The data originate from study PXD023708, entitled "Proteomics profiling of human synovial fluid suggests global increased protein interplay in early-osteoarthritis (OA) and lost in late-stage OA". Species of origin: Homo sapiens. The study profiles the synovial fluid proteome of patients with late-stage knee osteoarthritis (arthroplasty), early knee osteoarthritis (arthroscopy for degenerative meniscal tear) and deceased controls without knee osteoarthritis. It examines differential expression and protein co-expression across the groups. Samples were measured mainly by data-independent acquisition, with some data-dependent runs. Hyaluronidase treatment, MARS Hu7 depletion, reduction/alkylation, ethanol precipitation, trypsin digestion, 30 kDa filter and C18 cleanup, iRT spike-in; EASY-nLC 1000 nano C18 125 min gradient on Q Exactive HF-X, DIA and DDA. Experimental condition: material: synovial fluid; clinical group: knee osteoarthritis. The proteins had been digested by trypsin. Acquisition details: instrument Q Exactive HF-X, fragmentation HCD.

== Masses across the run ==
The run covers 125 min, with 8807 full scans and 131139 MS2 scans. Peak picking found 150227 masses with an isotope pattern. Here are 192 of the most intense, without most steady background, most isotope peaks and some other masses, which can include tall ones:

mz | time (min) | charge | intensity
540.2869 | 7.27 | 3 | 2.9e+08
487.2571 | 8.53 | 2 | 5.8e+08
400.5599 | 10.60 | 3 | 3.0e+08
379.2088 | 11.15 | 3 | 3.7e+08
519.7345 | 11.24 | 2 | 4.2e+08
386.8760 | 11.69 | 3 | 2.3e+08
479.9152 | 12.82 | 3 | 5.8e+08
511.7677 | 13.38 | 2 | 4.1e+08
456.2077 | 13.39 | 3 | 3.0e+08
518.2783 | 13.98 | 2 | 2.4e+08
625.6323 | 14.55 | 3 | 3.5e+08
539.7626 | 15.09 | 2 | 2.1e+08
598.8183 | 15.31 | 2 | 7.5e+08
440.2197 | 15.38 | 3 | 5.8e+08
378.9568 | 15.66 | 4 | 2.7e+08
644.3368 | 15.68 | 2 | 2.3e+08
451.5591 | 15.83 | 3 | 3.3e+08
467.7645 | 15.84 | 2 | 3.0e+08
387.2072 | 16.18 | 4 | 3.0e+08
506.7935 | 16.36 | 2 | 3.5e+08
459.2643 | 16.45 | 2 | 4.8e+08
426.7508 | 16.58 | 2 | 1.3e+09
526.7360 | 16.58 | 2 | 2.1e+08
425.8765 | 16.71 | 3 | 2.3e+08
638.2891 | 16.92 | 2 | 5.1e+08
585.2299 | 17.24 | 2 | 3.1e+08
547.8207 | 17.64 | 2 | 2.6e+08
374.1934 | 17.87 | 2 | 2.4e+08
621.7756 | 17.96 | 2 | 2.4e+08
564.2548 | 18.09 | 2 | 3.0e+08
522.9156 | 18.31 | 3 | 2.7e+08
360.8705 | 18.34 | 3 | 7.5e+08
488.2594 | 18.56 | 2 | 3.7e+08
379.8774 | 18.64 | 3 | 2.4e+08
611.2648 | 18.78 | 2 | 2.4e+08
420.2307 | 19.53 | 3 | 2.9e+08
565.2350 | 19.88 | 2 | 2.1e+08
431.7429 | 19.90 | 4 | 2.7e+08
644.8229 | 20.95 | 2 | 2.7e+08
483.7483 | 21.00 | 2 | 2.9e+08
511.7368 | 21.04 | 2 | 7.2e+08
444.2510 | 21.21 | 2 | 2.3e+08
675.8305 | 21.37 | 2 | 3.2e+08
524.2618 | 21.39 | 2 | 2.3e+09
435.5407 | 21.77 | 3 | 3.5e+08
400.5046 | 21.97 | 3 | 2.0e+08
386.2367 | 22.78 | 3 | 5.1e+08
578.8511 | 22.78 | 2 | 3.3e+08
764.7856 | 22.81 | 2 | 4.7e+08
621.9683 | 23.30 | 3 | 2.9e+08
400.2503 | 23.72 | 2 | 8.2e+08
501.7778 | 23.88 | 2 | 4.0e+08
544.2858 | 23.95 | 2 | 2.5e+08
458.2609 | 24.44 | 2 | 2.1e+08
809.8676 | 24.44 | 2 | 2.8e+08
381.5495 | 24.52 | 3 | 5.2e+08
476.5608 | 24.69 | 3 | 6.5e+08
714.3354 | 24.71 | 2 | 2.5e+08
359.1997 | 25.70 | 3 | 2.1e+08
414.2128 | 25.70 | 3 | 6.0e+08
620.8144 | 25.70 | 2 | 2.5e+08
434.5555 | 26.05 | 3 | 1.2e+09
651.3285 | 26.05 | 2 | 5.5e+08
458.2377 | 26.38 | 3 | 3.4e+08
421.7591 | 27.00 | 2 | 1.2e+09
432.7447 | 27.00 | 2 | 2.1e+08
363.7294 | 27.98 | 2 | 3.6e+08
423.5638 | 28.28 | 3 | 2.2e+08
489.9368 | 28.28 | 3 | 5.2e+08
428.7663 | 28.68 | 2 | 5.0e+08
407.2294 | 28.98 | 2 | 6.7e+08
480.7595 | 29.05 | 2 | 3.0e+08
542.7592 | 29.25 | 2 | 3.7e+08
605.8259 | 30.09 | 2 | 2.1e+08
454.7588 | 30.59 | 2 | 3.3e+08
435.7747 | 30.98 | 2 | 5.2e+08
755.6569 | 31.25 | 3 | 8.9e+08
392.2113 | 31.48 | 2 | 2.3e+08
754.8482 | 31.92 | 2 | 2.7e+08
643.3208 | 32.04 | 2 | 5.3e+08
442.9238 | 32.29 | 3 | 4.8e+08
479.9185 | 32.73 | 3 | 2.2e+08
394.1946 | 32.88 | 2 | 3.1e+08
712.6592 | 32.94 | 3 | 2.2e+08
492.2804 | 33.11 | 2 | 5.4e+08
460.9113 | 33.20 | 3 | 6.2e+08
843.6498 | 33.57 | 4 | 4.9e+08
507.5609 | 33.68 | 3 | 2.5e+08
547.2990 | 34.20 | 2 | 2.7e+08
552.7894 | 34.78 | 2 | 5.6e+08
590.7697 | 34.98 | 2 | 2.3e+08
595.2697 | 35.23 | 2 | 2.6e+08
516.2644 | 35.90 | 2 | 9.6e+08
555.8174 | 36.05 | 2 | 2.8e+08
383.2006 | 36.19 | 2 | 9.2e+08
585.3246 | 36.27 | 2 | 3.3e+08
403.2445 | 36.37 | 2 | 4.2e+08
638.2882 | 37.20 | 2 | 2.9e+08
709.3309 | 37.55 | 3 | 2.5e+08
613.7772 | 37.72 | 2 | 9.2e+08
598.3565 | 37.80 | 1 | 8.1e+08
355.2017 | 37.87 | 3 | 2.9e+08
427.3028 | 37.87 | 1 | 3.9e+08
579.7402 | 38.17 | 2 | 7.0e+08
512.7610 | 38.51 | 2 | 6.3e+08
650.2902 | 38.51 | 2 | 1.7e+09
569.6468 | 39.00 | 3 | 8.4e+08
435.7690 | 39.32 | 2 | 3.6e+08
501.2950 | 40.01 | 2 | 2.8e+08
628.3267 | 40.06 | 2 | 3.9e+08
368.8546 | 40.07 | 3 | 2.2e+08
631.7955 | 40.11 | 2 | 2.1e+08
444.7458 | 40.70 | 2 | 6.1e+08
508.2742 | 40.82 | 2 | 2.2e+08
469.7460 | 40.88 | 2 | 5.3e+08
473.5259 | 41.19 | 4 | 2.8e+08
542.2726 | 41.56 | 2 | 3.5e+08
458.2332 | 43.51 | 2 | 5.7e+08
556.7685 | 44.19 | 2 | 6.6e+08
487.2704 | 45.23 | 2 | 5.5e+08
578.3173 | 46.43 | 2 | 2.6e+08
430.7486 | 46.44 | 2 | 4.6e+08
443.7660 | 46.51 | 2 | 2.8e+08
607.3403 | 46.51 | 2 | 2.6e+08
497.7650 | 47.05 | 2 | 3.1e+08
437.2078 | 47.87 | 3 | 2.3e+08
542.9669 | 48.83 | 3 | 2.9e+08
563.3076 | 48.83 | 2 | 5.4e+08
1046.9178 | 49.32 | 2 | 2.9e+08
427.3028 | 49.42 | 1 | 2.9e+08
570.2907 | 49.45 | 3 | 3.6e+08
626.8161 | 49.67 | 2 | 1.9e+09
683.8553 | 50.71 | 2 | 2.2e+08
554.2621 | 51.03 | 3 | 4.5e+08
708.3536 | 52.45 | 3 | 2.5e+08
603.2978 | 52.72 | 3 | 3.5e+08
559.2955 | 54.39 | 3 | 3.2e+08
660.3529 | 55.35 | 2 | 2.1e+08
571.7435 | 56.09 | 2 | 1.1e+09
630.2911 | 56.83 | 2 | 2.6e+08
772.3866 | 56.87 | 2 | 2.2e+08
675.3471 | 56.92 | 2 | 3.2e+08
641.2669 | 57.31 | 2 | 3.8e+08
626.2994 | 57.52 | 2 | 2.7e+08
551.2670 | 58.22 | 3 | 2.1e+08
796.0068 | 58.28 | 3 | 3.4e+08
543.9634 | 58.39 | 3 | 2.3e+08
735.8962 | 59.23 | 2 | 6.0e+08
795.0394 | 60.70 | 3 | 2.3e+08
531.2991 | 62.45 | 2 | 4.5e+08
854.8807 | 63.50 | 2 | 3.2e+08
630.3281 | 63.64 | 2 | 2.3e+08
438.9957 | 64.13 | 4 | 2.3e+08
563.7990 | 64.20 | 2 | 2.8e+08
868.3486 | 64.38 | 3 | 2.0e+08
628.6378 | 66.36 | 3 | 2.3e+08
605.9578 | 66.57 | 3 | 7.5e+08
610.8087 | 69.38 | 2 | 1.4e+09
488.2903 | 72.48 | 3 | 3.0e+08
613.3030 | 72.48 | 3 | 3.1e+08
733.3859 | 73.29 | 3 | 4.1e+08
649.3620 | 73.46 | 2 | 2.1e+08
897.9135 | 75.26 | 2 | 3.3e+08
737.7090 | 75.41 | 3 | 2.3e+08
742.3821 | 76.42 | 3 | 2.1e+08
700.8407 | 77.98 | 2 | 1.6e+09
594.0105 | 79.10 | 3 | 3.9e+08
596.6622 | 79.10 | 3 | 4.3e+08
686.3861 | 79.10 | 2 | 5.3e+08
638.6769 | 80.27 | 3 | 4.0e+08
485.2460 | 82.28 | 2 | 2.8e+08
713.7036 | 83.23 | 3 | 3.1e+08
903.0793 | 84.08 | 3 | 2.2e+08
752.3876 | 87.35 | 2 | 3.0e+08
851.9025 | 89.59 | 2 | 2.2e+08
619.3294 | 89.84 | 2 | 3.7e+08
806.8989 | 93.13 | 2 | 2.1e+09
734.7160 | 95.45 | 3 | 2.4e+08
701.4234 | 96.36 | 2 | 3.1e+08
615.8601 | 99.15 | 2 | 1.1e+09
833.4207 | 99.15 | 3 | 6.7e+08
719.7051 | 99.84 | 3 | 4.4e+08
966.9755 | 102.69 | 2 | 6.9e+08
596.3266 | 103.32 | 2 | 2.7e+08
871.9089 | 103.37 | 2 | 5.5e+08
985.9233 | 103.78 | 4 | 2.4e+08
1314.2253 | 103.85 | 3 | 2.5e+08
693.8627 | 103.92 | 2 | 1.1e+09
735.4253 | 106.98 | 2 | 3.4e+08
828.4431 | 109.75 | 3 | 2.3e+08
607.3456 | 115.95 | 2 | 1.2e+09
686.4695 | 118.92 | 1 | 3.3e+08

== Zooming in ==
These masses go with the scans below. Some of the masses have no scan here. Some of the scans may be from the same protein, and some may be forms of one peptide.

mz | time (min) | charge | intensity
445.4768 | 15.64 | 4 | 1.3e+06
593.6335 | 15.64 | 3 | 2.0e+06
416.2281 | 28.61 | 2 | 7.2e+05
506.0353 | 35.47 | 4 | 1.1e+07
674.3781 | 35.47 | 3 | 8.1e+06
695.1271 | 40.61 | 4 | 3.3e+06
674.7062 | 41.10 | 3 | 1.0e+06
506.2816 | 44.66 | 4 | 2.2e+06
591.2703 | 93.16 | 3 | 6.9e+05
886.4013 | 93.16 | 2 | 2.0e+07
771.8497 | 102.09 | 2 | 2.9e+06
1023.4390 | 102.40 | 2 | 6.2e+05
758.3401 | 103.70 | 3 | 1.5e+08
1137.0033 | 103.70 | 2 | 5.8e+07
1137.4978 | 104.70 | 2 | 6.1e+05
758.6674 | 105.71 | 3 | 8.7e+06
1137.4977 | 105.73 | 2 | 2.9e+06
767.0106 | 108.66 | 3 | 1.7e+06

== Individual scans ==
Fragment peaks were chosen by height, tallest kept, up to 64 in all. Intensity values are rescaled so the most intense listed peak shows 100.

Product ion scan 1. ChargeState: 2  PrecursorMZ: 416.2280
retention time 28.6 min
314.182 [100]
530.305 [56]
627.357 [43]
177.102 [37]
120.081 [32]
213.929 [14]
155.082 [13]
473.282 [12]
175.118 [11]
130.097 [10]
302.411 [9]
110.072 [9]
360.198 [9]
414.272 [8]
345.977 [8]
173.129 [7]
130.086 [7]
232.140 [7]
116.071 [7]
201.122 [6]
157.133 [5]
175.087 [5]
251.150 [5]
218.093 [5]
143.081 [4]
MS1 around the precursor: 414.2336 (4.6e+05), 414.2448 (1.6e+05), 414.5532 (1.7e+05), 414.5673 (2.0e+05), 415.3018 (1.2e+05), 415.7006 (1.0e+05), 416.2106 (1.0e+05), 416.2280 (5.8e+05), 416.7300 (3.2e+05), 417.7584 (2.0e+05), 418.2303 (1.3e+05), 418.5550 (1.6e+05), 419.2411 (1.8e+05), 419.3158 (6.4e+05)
What it could be:
* GFPGIQGR (confidence 98%)
Peak identities:
120.081 imm F
155.082 internal PG
175.118 y1
177.102 a2
232.140 y2
314.182 y6++
360.198 y3
473.282 y4
530.305 y5
627.357 y6

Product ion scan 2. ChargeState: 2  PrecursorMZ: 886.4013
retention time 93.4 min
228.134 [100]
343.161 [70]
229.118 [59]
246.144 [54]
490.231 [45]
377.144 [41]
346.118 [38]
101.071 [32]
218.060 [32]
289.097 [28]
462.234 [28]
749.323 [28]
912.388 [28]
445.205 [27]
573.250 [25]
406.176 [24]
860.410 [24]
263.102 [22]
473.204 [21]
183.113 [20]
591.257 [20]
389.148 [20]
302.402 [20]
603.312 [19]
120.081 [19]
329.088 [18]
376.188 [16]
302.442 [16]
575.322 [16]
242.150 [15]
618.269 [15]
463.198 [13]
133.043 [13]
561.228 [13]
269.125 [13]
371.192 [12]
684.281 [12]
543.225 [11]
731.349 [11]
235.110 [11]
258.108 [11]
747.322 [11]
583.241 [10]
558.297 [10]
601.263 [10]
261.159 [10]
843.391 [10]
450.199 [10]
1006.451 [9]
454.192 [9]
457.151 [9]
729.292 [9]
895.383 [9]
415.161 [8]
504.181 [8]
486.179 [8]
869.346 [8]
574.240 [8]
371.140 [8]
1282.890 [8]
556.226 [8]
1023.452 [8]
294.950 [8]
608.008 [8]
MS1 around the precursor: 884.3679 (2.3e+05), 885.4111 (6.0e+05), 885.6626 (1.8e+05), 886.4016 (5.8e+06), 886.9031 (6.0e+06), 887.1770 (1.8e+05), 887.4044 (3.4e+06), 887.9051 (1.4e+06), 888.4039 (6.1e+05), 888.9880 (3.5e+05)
What it could be:
* LNDFLQEYGTQGC[+57.0215]QV (confidence 99%)
Peak identities:
101.071 imm Q
120.081 imm F
133.043 imm C(cam)
218.060 internal GC[+57.0215]
228.134 b2
229.118 y2-NH3
242.150 internal LQ
246.144 y2
258.108 internal QE
261.159 internal FL
263.102 internal DF
289.097 internal C[+57.0215]Q
343.161 b3
346.118 internal QGC[+57.0215]
371.192 internal LQE
376.188 internal DFL
377.144 internal NDF
389.148 y3-NH3
406.176 y3
450.199 internal YGTQ
462.234 a4
463.198 y4
473.204 b4-NH3
490.231 b4
575.322 a5
591.257 y5
603.312 b5
749.323 y7
843.391 b7-NH3
860.410 b7
912.388 y8
1006.451 b8-NH3

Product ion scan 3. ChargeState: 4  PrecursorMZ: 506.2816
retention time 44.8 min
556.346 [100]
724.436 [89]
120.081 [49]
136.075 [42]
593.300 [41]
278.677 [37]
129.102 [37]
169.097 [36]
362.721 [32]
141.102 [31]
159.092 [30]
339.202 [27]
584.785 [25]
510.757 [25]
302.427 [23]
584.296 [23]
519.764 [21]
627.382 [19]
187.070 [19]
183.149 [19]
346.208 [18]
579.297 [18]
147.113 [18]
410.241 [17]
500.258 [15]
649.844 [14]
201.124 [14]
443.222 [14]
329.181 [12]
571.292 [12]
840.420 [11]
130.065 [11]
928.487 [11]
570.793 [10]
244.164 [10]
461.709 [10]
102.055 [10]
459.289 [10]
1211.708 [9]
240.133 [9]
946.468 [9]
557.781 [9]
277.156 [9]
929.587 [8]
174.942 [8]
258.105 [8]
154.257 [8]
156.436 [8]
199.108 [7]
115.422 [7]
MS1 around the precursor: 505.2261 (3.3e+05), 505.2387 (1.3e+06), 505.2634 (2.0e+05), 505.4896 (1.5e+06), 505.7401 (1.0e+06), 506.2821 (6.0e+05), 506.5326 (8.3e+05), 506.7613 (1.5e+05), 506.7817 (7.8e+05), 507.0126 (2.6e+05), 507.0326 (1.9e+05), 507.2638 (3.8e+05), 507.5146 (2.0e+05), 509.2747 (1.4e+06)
What it could be:
* ANAGKPK[+58.0055]DPTFIPAPIQAK (confidence 35%)
* ANAGK[+58.0055]PKDPTFIPAPIQAK (confidence 35%)
Too few site-determining ions to place the modification firmly.
Peak identities for the first candidate:
120.081 imm F
129.102 y1-H2O
141.102 internal PA-CO
147.113 y1
169.097 internal PA
199.108 internal PT
201.124 y2-NH3
278.677 y5++
329.181 y3-NH3
339.202 internal PIQ
346.208 y3
362.721 y7++
410.241 internal APIQ
459.289 y4
510.757 b10-H2O++
519.764 b10++
556.346 y5
584.296 b11-H2O++
584.785 b11-NH3++
593.300 b11++
627.382 y6
649.844 b12++
724.436 y7
840.420 b8

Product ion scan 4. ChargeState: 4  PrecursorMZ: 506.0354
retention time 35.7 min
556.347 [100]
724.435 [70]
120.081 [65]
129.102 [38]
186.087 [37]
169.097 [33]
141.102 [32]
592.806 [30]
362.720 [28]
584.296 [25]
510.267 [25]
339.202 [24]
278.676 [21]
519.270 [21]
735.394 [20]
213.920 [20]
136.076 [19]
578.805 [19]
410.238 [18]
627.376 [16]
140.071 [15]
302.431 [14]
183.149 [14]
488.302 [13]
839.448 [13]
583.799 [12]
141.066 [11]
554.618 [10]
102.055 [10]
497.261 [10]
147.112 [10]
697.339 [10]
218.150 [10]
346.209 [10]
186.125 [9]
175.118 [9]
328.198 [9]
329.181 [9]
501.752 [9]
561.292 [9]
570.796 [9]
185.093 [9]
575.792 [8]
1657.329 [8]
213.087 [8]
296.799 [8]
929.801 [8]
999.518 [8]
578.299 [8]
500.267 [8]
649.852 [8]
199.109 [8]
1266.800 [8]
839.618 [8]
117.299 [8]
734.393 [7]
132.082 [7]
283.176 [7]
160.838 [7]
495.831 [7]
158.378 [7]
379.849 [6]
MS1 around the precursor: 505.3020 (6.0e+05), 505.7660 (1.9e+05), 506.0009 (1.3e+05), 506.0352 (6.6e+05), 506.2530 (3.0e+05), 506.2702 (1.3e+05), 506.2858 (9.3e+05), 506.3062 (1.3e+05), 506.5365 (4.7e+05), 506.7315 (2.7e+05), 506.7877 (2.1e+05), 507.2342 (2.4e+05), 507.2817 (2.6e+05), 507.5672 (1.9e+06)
What it could be:
* ANAGK[+57.0215]PKDPTFIPAPIQAK (confidence 35%)
* ANAGKPK[+57.0215]DPTFIPAPIQAK (confidence 35%)
Too few site-determining ions to place the modification firmly.
Peak identities for the first candidate:
120.081 imm F
129.102 y1-H2O
141.102 internal PA-CO
147.112 y1
169.097 internal PA
185.093 internal DP-CO
186.087 b2
199.109 internal PT
213.087 internal DP
218.150 y2
278.676 y5++
283.176 internal K[+57.0215]P
328.198 y3-H2O
329.181 y3-NH3
339.202 internal PIQ
346.209 y3
362.720 y7++
410.238 internal APIQ
510.267 b10-H2O++
519.270 b10++
556.347 y5
578.299 b6-H2O
583.799 b11-H2O++
584.296 b11-NH3++
592.806 b11++
627.376 y6
724.435 y7
839.448 b8

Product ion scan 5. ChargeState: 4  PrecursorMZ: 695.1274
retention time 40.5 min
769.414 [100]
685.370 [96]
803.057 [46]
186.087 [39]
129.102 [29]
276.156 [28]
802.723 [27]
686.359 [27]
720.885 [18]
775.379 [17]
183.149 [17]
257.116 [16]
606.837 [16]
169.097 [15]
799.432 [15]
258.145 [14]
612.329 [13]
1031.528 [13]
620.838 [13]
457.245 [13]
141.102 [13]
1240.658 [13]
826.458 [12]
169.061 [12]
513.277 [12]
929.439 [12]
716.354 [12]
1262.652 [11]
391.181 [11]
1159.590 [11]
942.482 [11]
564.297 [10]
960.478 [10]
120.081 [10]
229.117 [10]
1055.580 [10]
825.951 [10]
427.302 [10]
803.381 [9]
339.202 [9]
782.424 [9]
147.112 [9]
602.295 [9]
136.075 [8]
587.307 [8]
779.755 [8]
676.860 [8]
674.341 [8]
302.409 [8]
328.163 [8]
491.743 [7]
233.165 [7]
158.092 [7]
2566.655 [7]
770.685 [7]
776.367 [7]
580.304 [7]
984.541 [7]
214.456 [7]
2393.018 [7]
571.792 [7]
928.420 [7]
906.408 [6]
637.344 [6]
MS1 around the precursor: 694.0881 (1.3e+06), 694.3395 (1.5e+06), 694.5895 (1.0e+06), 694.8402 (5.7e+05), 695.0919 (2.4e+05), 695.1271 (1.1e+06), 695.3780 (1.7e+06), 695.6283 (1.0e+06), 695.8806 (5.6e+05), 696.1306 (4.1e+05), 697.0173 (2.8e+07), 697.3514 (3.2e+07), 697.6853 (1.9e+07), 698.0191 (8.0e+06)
What it could be:
* ANAGKPKDPTFIPAPIQAK[+57.0215]TSPVDEK (confidence 75%)
Peak identities:
120.081 imm F
129.102 y1-H2O
141.102 internal PA-CO
147.112 y1
158.092 a2
169.061 b2-NH3
169.097 internal PA
186.087 b2
258.145 y2-H2O
276.156 y2
339.202 internal PIQ
391.181 y3
457.245 y12+++
513.277 y14+++
564.297 b11++
571.792 y10-NH3++
580.304 y10++
587.307 y5
612.329 b12-NH3++
620.838 b12++
674.341 y6
676.860 y12-NH3++
685.370 y12++
720.885 y13++
769.414 y14++
775.379 y7
782.424 b8
825.951 y15++
826.458 y15++ M+1
942.482 y8-H2O
1031.528 y9
1159.590 y10
1240.658 b12

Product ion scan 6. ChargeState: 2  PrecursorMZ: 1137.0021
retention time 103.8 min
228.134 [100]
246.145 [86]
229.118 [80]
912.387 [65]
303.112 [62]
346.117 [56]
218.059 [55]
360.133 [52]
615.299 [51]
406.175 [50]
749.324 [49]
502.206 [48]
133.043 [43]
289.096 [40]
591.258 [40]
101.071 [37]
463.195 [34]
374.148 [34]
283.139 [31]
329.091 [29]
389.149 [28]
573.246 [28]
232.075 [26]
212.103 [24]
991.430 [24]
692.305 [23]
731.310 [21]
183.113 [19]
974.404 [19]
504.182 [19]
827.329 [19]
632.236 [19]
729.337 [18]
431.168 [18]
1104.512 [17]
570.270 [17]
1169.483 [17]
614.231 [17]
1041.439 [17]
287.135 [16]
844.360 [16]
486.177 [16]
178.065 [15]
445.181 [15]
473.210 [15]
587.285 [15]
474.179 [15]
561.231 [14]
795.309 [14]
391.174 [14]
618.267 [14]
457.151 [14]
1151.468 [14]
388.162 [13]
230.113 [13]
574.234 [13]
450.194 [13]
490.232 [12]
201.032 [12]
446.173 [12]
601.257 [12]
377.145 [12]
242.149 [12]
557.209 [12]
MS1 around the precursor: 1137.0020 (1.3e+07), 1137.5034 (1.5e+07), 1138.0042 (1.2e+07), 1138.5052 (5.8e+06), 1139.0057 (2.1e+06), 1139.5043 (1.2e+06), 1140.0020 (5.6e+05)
Compared with scan 2, the neutral mass is about 501.20 Da heavier. Recurring here: that scan's y2, y3, y4, y5, y7 and y8. Shifted by that mass: scan 2's b2 to 729.337 (b7 here), b3 to 844.360 (b8 here), b4 to 991.430 (b9 here), b5 to 1104.512 (b10 here).
What it could be:
* AAC[+57.0215]AQLNDFLQEYGTQGC[+57.0215]QV (confidence 99%)
Peak identities:
101.071 imm Q
133.043 imm C(cam)
212.103 internal TQ-H2O
218.059 internal GC[+57.0215]
228.134 y2-H2O
229.118 y2-NH3
230.113 internal TQ
232.075 internal AC[+57.0215]
242.149 internal QL
246.145 y2
287.135 internal GTQ
289.096 internal C[+57.0215]Q
303.112 b3
346.117 internal QGC[+57.0215]
360.133 internal C[+57.0215]AQ
374.148 b4
377.145 internal NDF
388.162 y3-H2O
389.149 y3-NH3
406.175 y3
431.168 internal AC[+57.0215]AQ
446.173 y4-NH3
450.194 internal YGTQ
463.195 y4
474.179 internal QGC[+57.0215]Q
490.232 internal LNDF
502.206 b5
574.234 y5-NH3
591.258 y5
615.299 b6
692.305 y6
729.337 b7
731.310 y7-H2O
749.324 y7
827.329 b8-NH3
844.360 b8
912.387 y8
974.404 b9-NH3
991.430 b9
1041.439 y9
1104.512 b10
1151.468 y10-H2O
1169.483 y10

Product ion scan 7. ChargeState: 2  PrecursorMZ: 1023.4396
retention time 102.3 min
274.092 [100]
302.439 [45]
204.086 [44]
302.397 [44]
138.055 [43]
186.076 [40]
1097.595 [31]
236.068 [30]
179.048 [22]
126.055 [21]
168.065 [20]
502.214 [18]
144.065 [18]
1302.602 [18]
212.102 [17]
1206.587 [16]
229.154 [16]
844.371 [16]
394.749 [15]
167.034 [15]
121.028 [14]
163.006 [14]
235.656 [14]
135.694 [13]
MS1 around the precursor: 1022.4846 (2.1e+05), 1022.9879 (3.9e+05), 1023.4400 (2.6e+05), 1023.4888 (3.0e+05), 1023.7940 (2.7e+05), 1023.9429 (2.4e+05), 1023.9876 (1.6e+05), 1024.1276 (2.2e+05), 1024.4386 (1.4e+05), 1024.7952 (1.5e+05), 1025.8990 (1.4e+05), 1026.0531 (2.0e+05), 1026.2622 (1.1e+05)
Compared with scan 6, the neutral mass is about 227.12 Da lighter. Shared peaks include that scan's b5 and b8. Shifted by that mass: that scan's y3 to 179.048 (y1 here), y4 to 236.068 (y2 here).
What it could be:
* AAC[+57.0215]AQLNDFLQEYGTQGC[+57.0215] (confidence 60%)
Peak identities:
179.048 y1
236.068 y2
502.214 b5
844.371 b8

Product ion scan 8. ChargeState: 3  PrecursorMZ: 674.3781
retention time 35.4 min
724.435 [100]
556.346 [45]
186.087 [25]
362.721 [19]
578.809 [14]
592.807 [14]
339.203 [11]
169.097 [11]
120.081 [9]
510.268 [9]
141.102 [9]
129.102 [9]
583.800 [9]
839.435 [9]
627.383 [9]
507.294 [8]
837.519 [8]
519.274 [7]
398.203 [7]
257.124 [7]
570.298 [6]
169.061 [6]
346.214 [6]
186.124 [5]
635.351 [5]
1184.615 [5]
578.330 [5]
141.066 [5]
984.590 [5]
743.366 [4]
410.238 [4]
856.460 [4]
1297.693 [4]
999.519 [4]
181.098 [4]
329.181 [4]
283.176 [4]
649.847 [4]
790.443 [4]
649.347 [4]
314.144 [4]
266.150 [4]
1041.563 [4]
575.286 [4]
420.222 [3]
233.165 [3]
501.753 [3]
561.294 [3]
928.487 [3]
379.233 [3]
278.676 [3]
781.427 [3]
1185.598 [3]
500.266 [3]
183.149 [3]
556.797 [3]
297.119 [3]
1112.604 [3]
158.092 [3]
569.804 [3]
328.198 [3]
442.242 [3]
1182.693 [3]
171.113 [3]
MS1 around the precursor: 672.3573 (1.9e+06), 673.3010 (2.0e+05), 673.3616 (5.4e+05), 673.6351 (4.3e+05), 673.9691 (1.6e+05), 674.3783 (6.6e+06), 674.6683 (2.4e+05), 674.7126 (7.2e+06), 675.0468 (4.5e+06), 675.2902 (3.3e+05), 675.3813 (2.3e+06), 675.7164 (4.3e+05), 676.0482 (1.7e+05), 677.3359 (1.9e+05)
What it could be:
* ANAGKPK[+57.0215]DPTFIPAPIQAK (confidence 65%)
* ANAGKPKD[+57.0215]PTFIPAPIQAK (confidence 5%)
Too few site-determining ions to place the modification firmly.
Peak identities for the first candidate:
120.081 imm F
129.102 y1-H2O
141.102 internal PA-CO
158.092 a2
169.061 b2-NH3
169.097 internal PA
186.087 b2
186.124 internal GK
257.124 b3
266.150 internal PAP
278.676 y5++
283.176 internal PK[+57.0215]
297.119 b4-NH3
314.144 b4
328.198 y3-H2O
329.181 y3-NH3
339.203 internal PIQ
362.721 y7++
379.233 internal IPAP
398.203 internal PK[+57.0215]D
410.238 internal APIQ
420.222 b8++
442.242 b5
507.294 internal PAPIQ
510.268 b10-H2O++
519.274 b10++
556.346 y5
578.330 internal PAPIQA
583.800 b11-H2O++
592.807 b11++
627.383 y6
649.347 b12++
649.847 b12++ M+1
724.435 y7
790.443 y14++
837.519 y8
839.435 b8
984.590 y9
1182.693 y11
1184.615 b11
1297.693 b12

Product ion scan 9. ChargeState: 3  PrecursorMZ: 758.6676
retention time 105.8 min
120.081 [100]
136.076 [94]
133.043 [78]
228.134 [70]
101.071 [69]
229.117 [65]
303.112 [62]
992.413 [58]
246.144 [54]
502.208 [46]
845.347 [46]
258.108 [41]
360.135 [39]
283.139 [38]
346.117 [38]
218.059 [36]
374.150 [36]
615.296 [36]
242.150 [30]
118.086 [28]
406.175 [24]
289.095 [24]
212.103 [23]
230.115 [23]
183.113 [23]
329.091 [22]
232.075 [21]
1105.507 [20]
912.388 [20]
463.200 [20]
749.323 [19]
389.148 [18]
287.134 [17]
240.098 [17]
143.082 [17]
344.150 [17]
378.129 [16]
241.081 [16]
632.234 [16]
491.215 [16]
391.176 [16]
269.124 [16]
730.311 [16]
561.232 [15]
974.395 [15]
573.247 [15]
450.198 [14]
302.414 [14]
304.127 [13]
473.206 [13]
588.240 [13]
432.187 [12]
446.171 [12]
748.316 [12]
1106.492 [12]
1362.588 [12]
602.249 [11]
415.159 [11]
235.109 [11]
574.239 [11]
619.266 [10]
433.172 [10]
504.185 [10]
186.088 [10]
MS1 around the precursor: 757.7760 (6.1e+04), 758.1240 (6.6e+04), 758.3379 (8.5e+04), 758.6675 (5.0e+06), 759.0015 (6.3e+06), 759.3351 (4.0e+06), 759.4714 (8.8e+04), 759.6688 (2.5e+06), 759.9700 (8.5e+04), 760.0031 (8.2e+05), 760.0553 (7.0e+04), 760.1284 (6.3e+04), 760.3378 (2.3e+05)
Relative to scan 6, this peptide measures about 0.99 Da heavier. The peaks in common include that scan's b4, b5, b6, y2, y3, y4, y7 and y8. Moved by the same mass: scan 6's b7 to 730.311, b8 to 845.347, b9 to 992.413, b10 to 1105.507.
What it could be:
* AAC[+57.0215]AQLN[+0.9840]DFLQEYGTQGC[+57.0215]QV (confidence 98%)
Peak identities:
101.071 imm Q
118.086 y1
120.081 imm F
133.043 imm C(cam)
136.076 imm Y
143.082 b2
186.088 internal QG
212.103 internal TQ-H2O
218.059 internal GC[+57.0215]
228.134 y2-H2O
229.117 y2-NH3
230.115 internal TQ
232.075 internal AC[+57.0215]
240.098 internal QE-H2O
242.150 internal QL
246.144 y2
258.108 internal QE
269.124 internal GTQ-H2O
287.134 internal GTQ
289.095 internal C[+57.0215]Q
303.112 b3
346.117 internal QGC[+57.0215]
360.135 internal C[+57.0215]AQ
374.150 b4
378.129 internal N[+0.9840]DF
389.148 y3-NH3
406.175 y3
446.171 y4-NH3
450.198 internal YGTQ
463.200 y4
491.215 internal LN[+0.9840]DF
502.208 b5
615.296 b6
730.311 b7
749.323 y7
845.347 b8
912.388 y8
974.395 b9-H2O
992.413 b9
1105.507 b10
1362.588 b12

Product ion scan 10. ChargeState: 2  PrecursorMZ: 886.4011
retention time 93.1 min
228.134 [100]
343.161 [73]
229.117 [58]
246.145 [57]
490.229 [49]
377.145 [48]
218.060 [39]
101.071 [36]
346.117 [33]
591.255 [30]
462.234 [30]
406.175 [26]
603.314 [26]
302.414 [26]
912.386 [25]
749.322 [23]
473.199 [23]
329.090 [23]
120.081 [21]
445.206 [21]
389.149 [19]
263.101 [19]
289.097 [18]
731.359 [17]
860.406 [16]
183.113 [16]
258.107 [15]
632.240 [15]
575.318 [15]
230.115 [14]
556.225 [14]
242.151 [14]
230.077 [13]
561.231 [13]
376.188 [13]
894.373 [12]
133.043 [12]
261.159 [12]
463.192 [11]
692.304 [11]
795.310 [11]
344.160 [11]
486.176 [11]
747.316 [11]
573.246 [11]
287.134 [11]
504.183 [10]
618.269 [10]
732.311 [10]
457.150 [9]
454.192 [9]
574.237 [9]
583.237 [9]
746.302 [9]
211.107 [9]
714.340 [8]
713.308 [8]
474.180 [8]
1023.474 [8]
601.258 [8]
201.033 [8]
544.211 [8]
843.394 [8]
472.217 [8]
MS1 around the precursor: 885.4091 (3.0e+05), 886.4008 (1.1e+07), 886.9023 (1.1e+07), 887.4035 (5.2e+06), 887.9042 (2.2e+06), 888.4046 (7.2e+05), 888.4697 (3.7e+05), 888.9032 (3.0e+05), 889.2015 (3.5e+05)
Same precursor as scan 2 and at about the same time. Shared peaks include scan 2's b5, b7, y2, y3, y4, y5, y7 and y8.
What it could be:
* LNDFLQEYGTQGC[+57.0215]QV (confidence 99%)
Peak identities:
101.071 imm Q
120.081 imm F
133.043 imm C(cam)
211.107 b2-NH3
218.060 internal GC[+57.0215]
228.134 b2
229.117 y2-NH3
230.077 internal ND
230.115 internal TQ
242.151 internal LQ
246.145 y2
258.107 internal QE
261.159 internal FL
263.101 internal DF
287.134 internal GTQ
289.097 internal C[+57.0215]Q
343.161 b3
346.117 internal QGC[+57.0215]
376.188 internal DFL
377.145 internal NDF
389.149 y3-NH3
406.175 y3
462.234 a4
463.192 y4
472.217 b4-H2O
473.199 b4-NH3
474.180 internal QGC[+57.0215]Q
490.229 b4
575.318 a5
591.255 y5
603.314 b5
692.304 y6
714.340 b6-NH3
749.322 y7
843.394 b7-NH3
860.406 b7
894.373 y8-H2O
912.386 y8
1023.474 b8

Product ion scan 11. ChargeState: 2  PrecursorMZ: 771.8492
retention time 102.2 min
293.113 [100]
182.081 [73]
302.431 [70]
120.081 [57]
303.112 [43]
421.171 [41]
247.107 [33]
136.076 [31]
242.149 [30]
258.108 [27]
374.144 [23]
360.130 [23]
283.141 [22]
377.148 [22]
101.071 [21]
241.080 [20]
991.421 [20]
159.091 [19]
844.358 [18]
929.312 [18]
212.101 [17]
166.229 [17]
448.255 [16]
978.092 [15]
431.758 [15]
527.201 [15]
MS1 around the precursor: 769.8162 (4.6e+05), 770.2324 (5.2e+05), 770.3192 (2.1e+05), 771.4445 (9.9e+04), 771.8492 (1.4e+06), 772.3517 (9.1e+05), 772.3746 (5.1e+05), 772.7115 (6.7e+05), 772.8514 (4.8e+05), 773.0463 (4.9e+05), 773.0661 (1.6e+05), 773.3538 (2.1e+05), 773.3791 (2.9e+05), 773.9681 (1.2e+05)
Compared with scan 6, this peptide measures about 730.31 Da lighter. Shared peaks include scan 6's b3, b4, b8 and b9. Shifted by that mass: that scan's y8 to 182.081 (y1 here).
What it could be:
* AAC[+57.0215]AQLNDFLQEY (confidence 90%)
Peak identities:
101.071 imm Q
120.081 imm F
136.076 imm Y
182.081 y1
242.149 internal QL
258.108 internal QE
293.113 y2-H2O
303.112 b3
360.130 internal C[+57.0215]AQ
374.144 b4
421.171 y3-H2O
844.358 b8
991.421 b9

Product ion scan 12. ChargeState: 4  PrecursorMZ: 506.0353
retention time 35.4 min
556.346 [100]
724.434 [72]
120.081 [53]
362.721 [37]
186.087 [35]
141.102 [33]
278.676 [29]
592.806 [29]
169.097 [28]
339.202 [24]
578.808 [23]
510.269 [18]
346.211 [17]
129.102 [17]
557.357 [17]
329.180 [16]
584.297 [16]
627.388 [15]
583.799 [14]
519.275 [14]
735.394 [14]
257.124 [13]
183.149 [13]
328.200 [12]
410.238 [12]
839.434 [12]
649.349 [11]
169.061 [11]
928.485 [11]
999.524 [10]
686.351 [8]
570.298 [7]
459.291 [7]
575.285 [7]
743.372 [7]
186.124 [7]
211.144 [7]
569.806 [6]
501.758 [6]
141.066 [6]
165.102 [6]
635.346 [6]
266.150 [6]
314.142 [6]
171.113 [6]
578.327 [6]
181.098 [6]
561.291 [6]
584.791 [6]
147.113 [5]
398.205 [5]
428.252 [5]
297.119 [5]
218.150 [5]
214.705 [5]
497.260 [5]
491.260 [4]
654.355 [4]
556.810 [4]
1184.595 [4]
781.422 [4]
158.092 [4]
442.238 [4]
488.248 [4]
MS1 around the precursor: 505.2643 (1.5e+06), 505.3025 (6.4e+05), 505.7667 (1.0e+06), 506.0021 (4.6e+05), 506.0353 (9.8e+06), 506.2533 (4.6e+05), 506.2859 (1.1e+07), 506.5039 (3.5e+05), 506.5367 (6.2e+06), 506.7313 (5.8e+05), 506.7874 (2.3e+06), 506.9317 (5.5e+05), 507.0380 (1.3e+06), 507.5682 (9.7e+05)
What it could be:
* ANAGKPK[+57.0215]DPTFIPAPIQAK (confidence 35%)
* ANAGK[+57.0215]PKDPTFIPAPIQAK (confidence 25%)
* ANAGKPKD[+57.0215]PTFIPAPIQAK (confidence 15%)
Too few site-determining ions to place the modification firmly.
Peak identities for the first candidate:
120.081 imm F
129.102 y1-H2O
141.102 internal PA-CO
147.113 y1
158.092 a2
169.061 b2-NH3
169.097 internal PA
183.149 internal IP-CO
186.087 b2
186.124 internal GK
211.144 internal IP
218.150 y2
257.124 b3
266.150 internal PAP
278.676 y5++
297.119 b4-NH3
314.142 b4
328.200 y3-H2O
329.180 y3-NH3
339.202 internal PIQ
346.211 y3
362.721 y7++
398.205 internal PK[+57.0215]D
410.238 internal APIQ
442.238 b5
459.291 y4
510.269 b10-H2O++
519.275 b10++
556.346 y5
578.327 internal PAPIQA
583.799 b11-H2O++
584.297 b11-NH3++
592.806 b11++
627.388 y6
649.349 b12++
724.434 y7
743.372 internal PK[+57.0215]DPTF
839.434 b8
1184.595 b11

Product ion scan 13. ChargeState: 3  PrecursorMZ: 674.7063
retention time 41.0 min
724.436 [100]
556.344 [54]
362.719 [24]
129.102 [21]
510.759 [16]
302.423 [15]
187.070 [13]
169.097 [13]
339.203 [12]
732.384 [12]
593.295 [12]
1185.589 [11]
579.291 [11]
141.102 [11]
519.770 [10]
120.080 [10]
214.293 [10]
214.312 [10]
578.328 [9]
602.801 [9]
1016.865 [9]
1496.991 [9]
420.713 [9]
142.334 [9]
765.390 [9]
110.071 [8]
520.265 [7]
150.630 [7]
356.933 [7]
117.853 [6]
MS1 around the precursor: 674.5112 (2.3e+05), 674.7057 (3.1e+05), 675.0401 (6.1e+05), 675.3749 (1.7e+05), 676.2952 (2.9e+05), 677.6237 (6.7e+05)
What it could be:
* ANAGK[+58.0055]PKDPTFIPAPIQAK (confidence 20%)
* ANAGKPK[+58.0055]DPTFIPAPIQAK (confidence 15%)
Too few site-determining ions to place the modification firmly.
Peak identities for the first candidate:
120.080 imm F
129.102 y1-H2O
141.102 internal PA-CO
169.097 internal PA
339.203 internal PIQ
362.719 y7++
420.713 b8++
510.759 b10-H2O++
519.770 b10++
556.344 y5
578.328 internal PAPIQA
579.291 b6-H2O
593.295 b11++
724.436 y7
1185.589 b11

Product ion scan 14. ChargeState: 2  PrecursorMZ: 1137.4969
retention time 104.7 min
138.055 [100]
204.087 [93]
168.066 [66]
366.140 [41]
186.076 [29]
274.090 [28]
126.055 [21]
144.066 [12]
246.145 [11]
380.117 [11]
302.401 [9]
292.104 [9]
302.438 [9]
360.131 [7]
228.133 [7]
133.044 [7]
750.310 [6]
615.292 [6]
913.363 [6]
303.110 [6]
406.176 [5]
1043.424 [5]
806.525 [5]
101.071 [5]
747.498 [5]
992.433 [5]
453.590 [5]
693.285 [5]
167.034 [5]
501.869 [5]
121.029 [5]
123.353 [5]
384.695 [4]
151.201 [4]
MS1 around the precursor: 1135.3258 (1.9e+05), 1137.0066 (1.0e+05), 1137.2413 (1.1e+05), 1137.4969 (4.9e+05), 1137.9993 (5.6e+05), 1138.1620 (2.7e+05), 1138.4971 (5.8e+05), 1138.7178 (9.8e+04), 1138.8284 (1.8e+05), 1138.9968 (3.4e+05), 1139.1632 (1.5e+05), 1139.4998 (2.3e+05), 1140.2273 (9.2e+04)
The same neutral mass as scan 9, in a different charge state. A modification may sit on another residue here, which would move the fragments between the two sites. Shared peaks include scan 9's b3, b6, y2 and y3.
What it could be:
* AAC[+57.0215]AQLNDFLQEYGTQ[+0.9840]GC[+57.0215]QV (confidence 80%)
* AAC[+57.0215]AQLN[+0.9840]DFLQEYGTQGC[+57.0215]QV (confidence 5%)
Too few site-determining ions to place the modification firmly.
Peak identities for the first candidate:
101.071 imm Q
133.044 imm C(cam)
228.133 y2-H2O
246.145 y2
303.110 b3
406.176 y3
615.292 b6
693.285 y6
750.310 y7
913.363 y8

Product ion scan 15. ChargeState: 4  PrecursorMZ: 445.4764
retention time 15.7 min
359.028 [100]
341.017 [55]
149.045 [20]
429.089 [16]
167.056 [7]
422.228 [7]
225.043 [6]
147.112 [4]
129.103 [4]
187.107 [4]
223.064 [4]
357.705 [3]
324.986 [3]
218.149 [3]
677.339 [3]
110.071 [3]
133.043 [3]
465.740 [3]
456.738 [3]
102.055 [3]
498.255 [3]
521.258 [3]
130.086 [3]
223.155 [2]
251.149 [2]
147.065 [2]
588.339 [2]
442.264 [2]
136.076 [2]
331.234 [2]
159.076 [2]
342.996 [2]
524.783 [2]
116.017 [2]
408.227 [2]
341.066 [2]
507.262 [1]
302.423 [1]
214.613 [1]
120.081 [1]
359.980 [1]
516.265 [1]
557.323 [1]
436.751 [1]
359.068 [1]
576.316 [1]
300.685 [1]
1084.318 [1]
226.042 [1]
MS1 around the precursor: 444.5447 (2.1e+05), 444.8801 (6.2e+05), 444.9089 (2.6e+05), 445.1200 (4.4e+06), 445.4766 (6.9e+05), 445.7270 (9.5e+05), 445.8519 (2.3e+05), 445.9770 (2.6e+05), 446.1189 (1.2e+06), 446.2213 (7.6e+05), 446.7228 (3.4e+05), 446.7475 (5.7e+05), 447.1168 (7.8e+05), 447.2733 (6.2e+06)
What it could be:
* HLVIHNESTC[+57.0215]EQLAK (confidence 99%)
Peak identities:
102.055 imm E
110.071 imm H
129.103 y1-H2O
130.086 y1-NH3
133.043 imm C(cam)
147.112 y1
218.149 y2
223.155 a2
251.149 b2
300.685 b5++
331.234 y3
357.705 b6++
422.228 b7++
442.264 y4-NH3
456.738 b8-H2O++
465.740 b8++
507.262 b9-H2O++
516.265 b9++
521.258 b13+++
588.339 y5

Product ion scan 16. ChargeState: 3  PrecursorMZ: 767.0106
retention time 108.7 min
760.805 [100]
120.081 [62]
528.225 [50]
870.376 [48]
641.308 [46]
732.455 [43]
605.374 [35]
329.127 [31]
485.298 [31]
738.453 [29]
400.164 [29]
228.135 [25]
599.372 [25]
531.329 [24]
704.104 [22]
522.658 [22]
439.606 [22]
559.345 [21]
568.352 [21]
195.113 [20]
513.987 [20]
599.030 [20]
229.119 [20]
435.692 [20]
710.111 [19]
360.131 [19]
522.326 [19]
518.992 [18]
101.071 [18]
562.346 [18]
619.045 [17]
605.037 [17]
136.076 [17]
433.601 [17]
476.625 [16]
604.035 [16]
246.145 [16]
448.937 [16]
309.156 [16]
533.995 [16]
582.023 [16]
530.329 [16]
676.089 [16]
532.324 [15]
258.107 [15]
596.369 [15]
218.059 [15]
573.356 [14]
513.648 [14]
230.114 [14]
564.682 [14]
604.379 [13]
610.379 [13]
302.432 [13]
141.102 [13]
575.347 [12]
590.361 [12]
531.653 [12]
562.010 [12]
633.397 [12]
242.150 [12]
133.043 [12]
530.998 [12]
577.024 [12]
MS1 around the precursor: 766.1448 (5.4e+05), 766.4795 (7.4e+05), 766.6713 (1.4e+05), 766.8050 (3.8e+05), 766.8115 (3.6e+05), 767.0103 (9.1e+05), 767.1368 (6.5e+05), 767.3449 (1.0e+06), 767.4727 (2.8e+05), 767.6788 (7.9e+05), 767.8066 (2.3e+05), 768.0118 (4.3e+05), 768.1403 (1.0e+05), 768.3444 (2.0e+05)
What it could be:
* [+26.0157]-AAC[+57.0215]AQLNDFLQEYGTQGC[+57.0215]QV (confidence 40%)
Peak identities:
101.071 imm Q
120.081 imm F
133.043 imm C(cam)
136.076 imm Y
141.102 a2
228.135 y2-H2O
229.119 y2-NH3
246.145 y2
329.127 b3
360.131 internal C[+57.0215]AQ
400.164 b4
528.225 b5
641.308 b6
870.376 b8

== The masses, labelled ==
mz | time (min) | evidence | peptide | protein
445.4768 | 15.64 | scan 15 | HLVIHNESTC[+57.0215]EQLAK | AGT
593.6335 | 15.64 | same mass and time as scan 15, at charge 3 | HLVIHNESTC[+57.0215]EQLAK | AGT
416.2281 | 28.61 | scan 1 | GFPGIQGR | ADIPOQ (or a close relative)
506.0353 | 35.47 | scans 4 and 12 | ANAGK[+57.0215]PKDPTFIPAPIQAK (only a guess) | AGT, if the peptide is right
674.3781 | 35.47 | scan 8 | ANAGKPK[+57.0215]DPTFIPAPIQAK (uncertain) | AGT, if the peptide is right
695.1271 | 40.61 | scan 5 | ANAGKPKDPTFIPAPIQAK[+57.0215]TSPVDEK (uncertain) | AGT, if the peptide is right
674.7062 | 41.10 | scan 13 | ANAGK[+58.0055]PKDPTFIPAPIQAK (only a guess) | AGT, if the peptide is right
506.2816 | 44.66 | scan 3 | ANAGKPK[+58.0055]DPTFIPAPIQAK (only a guess) | AGT, if the peptide is right
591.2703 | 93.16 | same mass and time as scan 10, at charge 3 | LNDFLQEYGTQGC[+57.0215]QV | C4B (or a close relative)
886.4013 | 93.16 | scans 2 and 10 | LNDFLQEYGTQGC[+57.0215]QV | C4B (or a close relative)
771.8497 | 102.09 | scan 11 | AAC[+57.0215]AQLNDFLQEY | C4B (or a close relative)
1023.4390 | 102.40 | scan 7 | AAC[+57.0215]AQLNDFLQEYGTQGC[+57.0215] (uncertain) | C4B (or a close relative), if the peptide is right
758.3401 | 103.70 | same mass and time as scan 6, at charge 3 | AAC[+57.0215]AQLNDFLQEYGTQGC[+57.0215]QV | C4B (or a close relative)
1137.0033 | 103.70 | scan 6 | AAC[+57.0215]AQLNDFLQEYGTQGC[+57.0215]QV | C4B (or a close relative)
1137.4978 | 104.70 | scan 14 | AAC[+57.0215]AQLNDFLQEYGTQ[+0.9840]GC[+57.0215]QV (site uncertain) | C4B (or a close relative)
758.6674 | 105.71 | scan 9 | AAC[+57.0215]AQLN[+0.9840]DFLQEYGTQGC[+57.0215]QV | C4B (or a close relative)
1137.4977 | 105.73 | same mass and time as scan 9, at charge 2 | AAC[+57.0215]AQLN[+0.9840]DFLQEYGTQGC[+57.0215]QV | C4B (or a close relative)
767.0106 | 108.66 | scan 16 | [+26.0157]-AAC[+57.0215]AQLNDFLQEYGTQGC[+57.0215]QV (only a guess) | C4B (or a close relative), if the peptide is right

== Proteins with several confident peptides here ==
- Scans 2, 6, 9, 10, 11 and 14: 3 peptides of Complement C4-B (C4B, P0C0L5). These scans cover residues 1725-1744 of its 1744 residues. Each could also come from a close relative. Scans 7 and 16 may belong here too.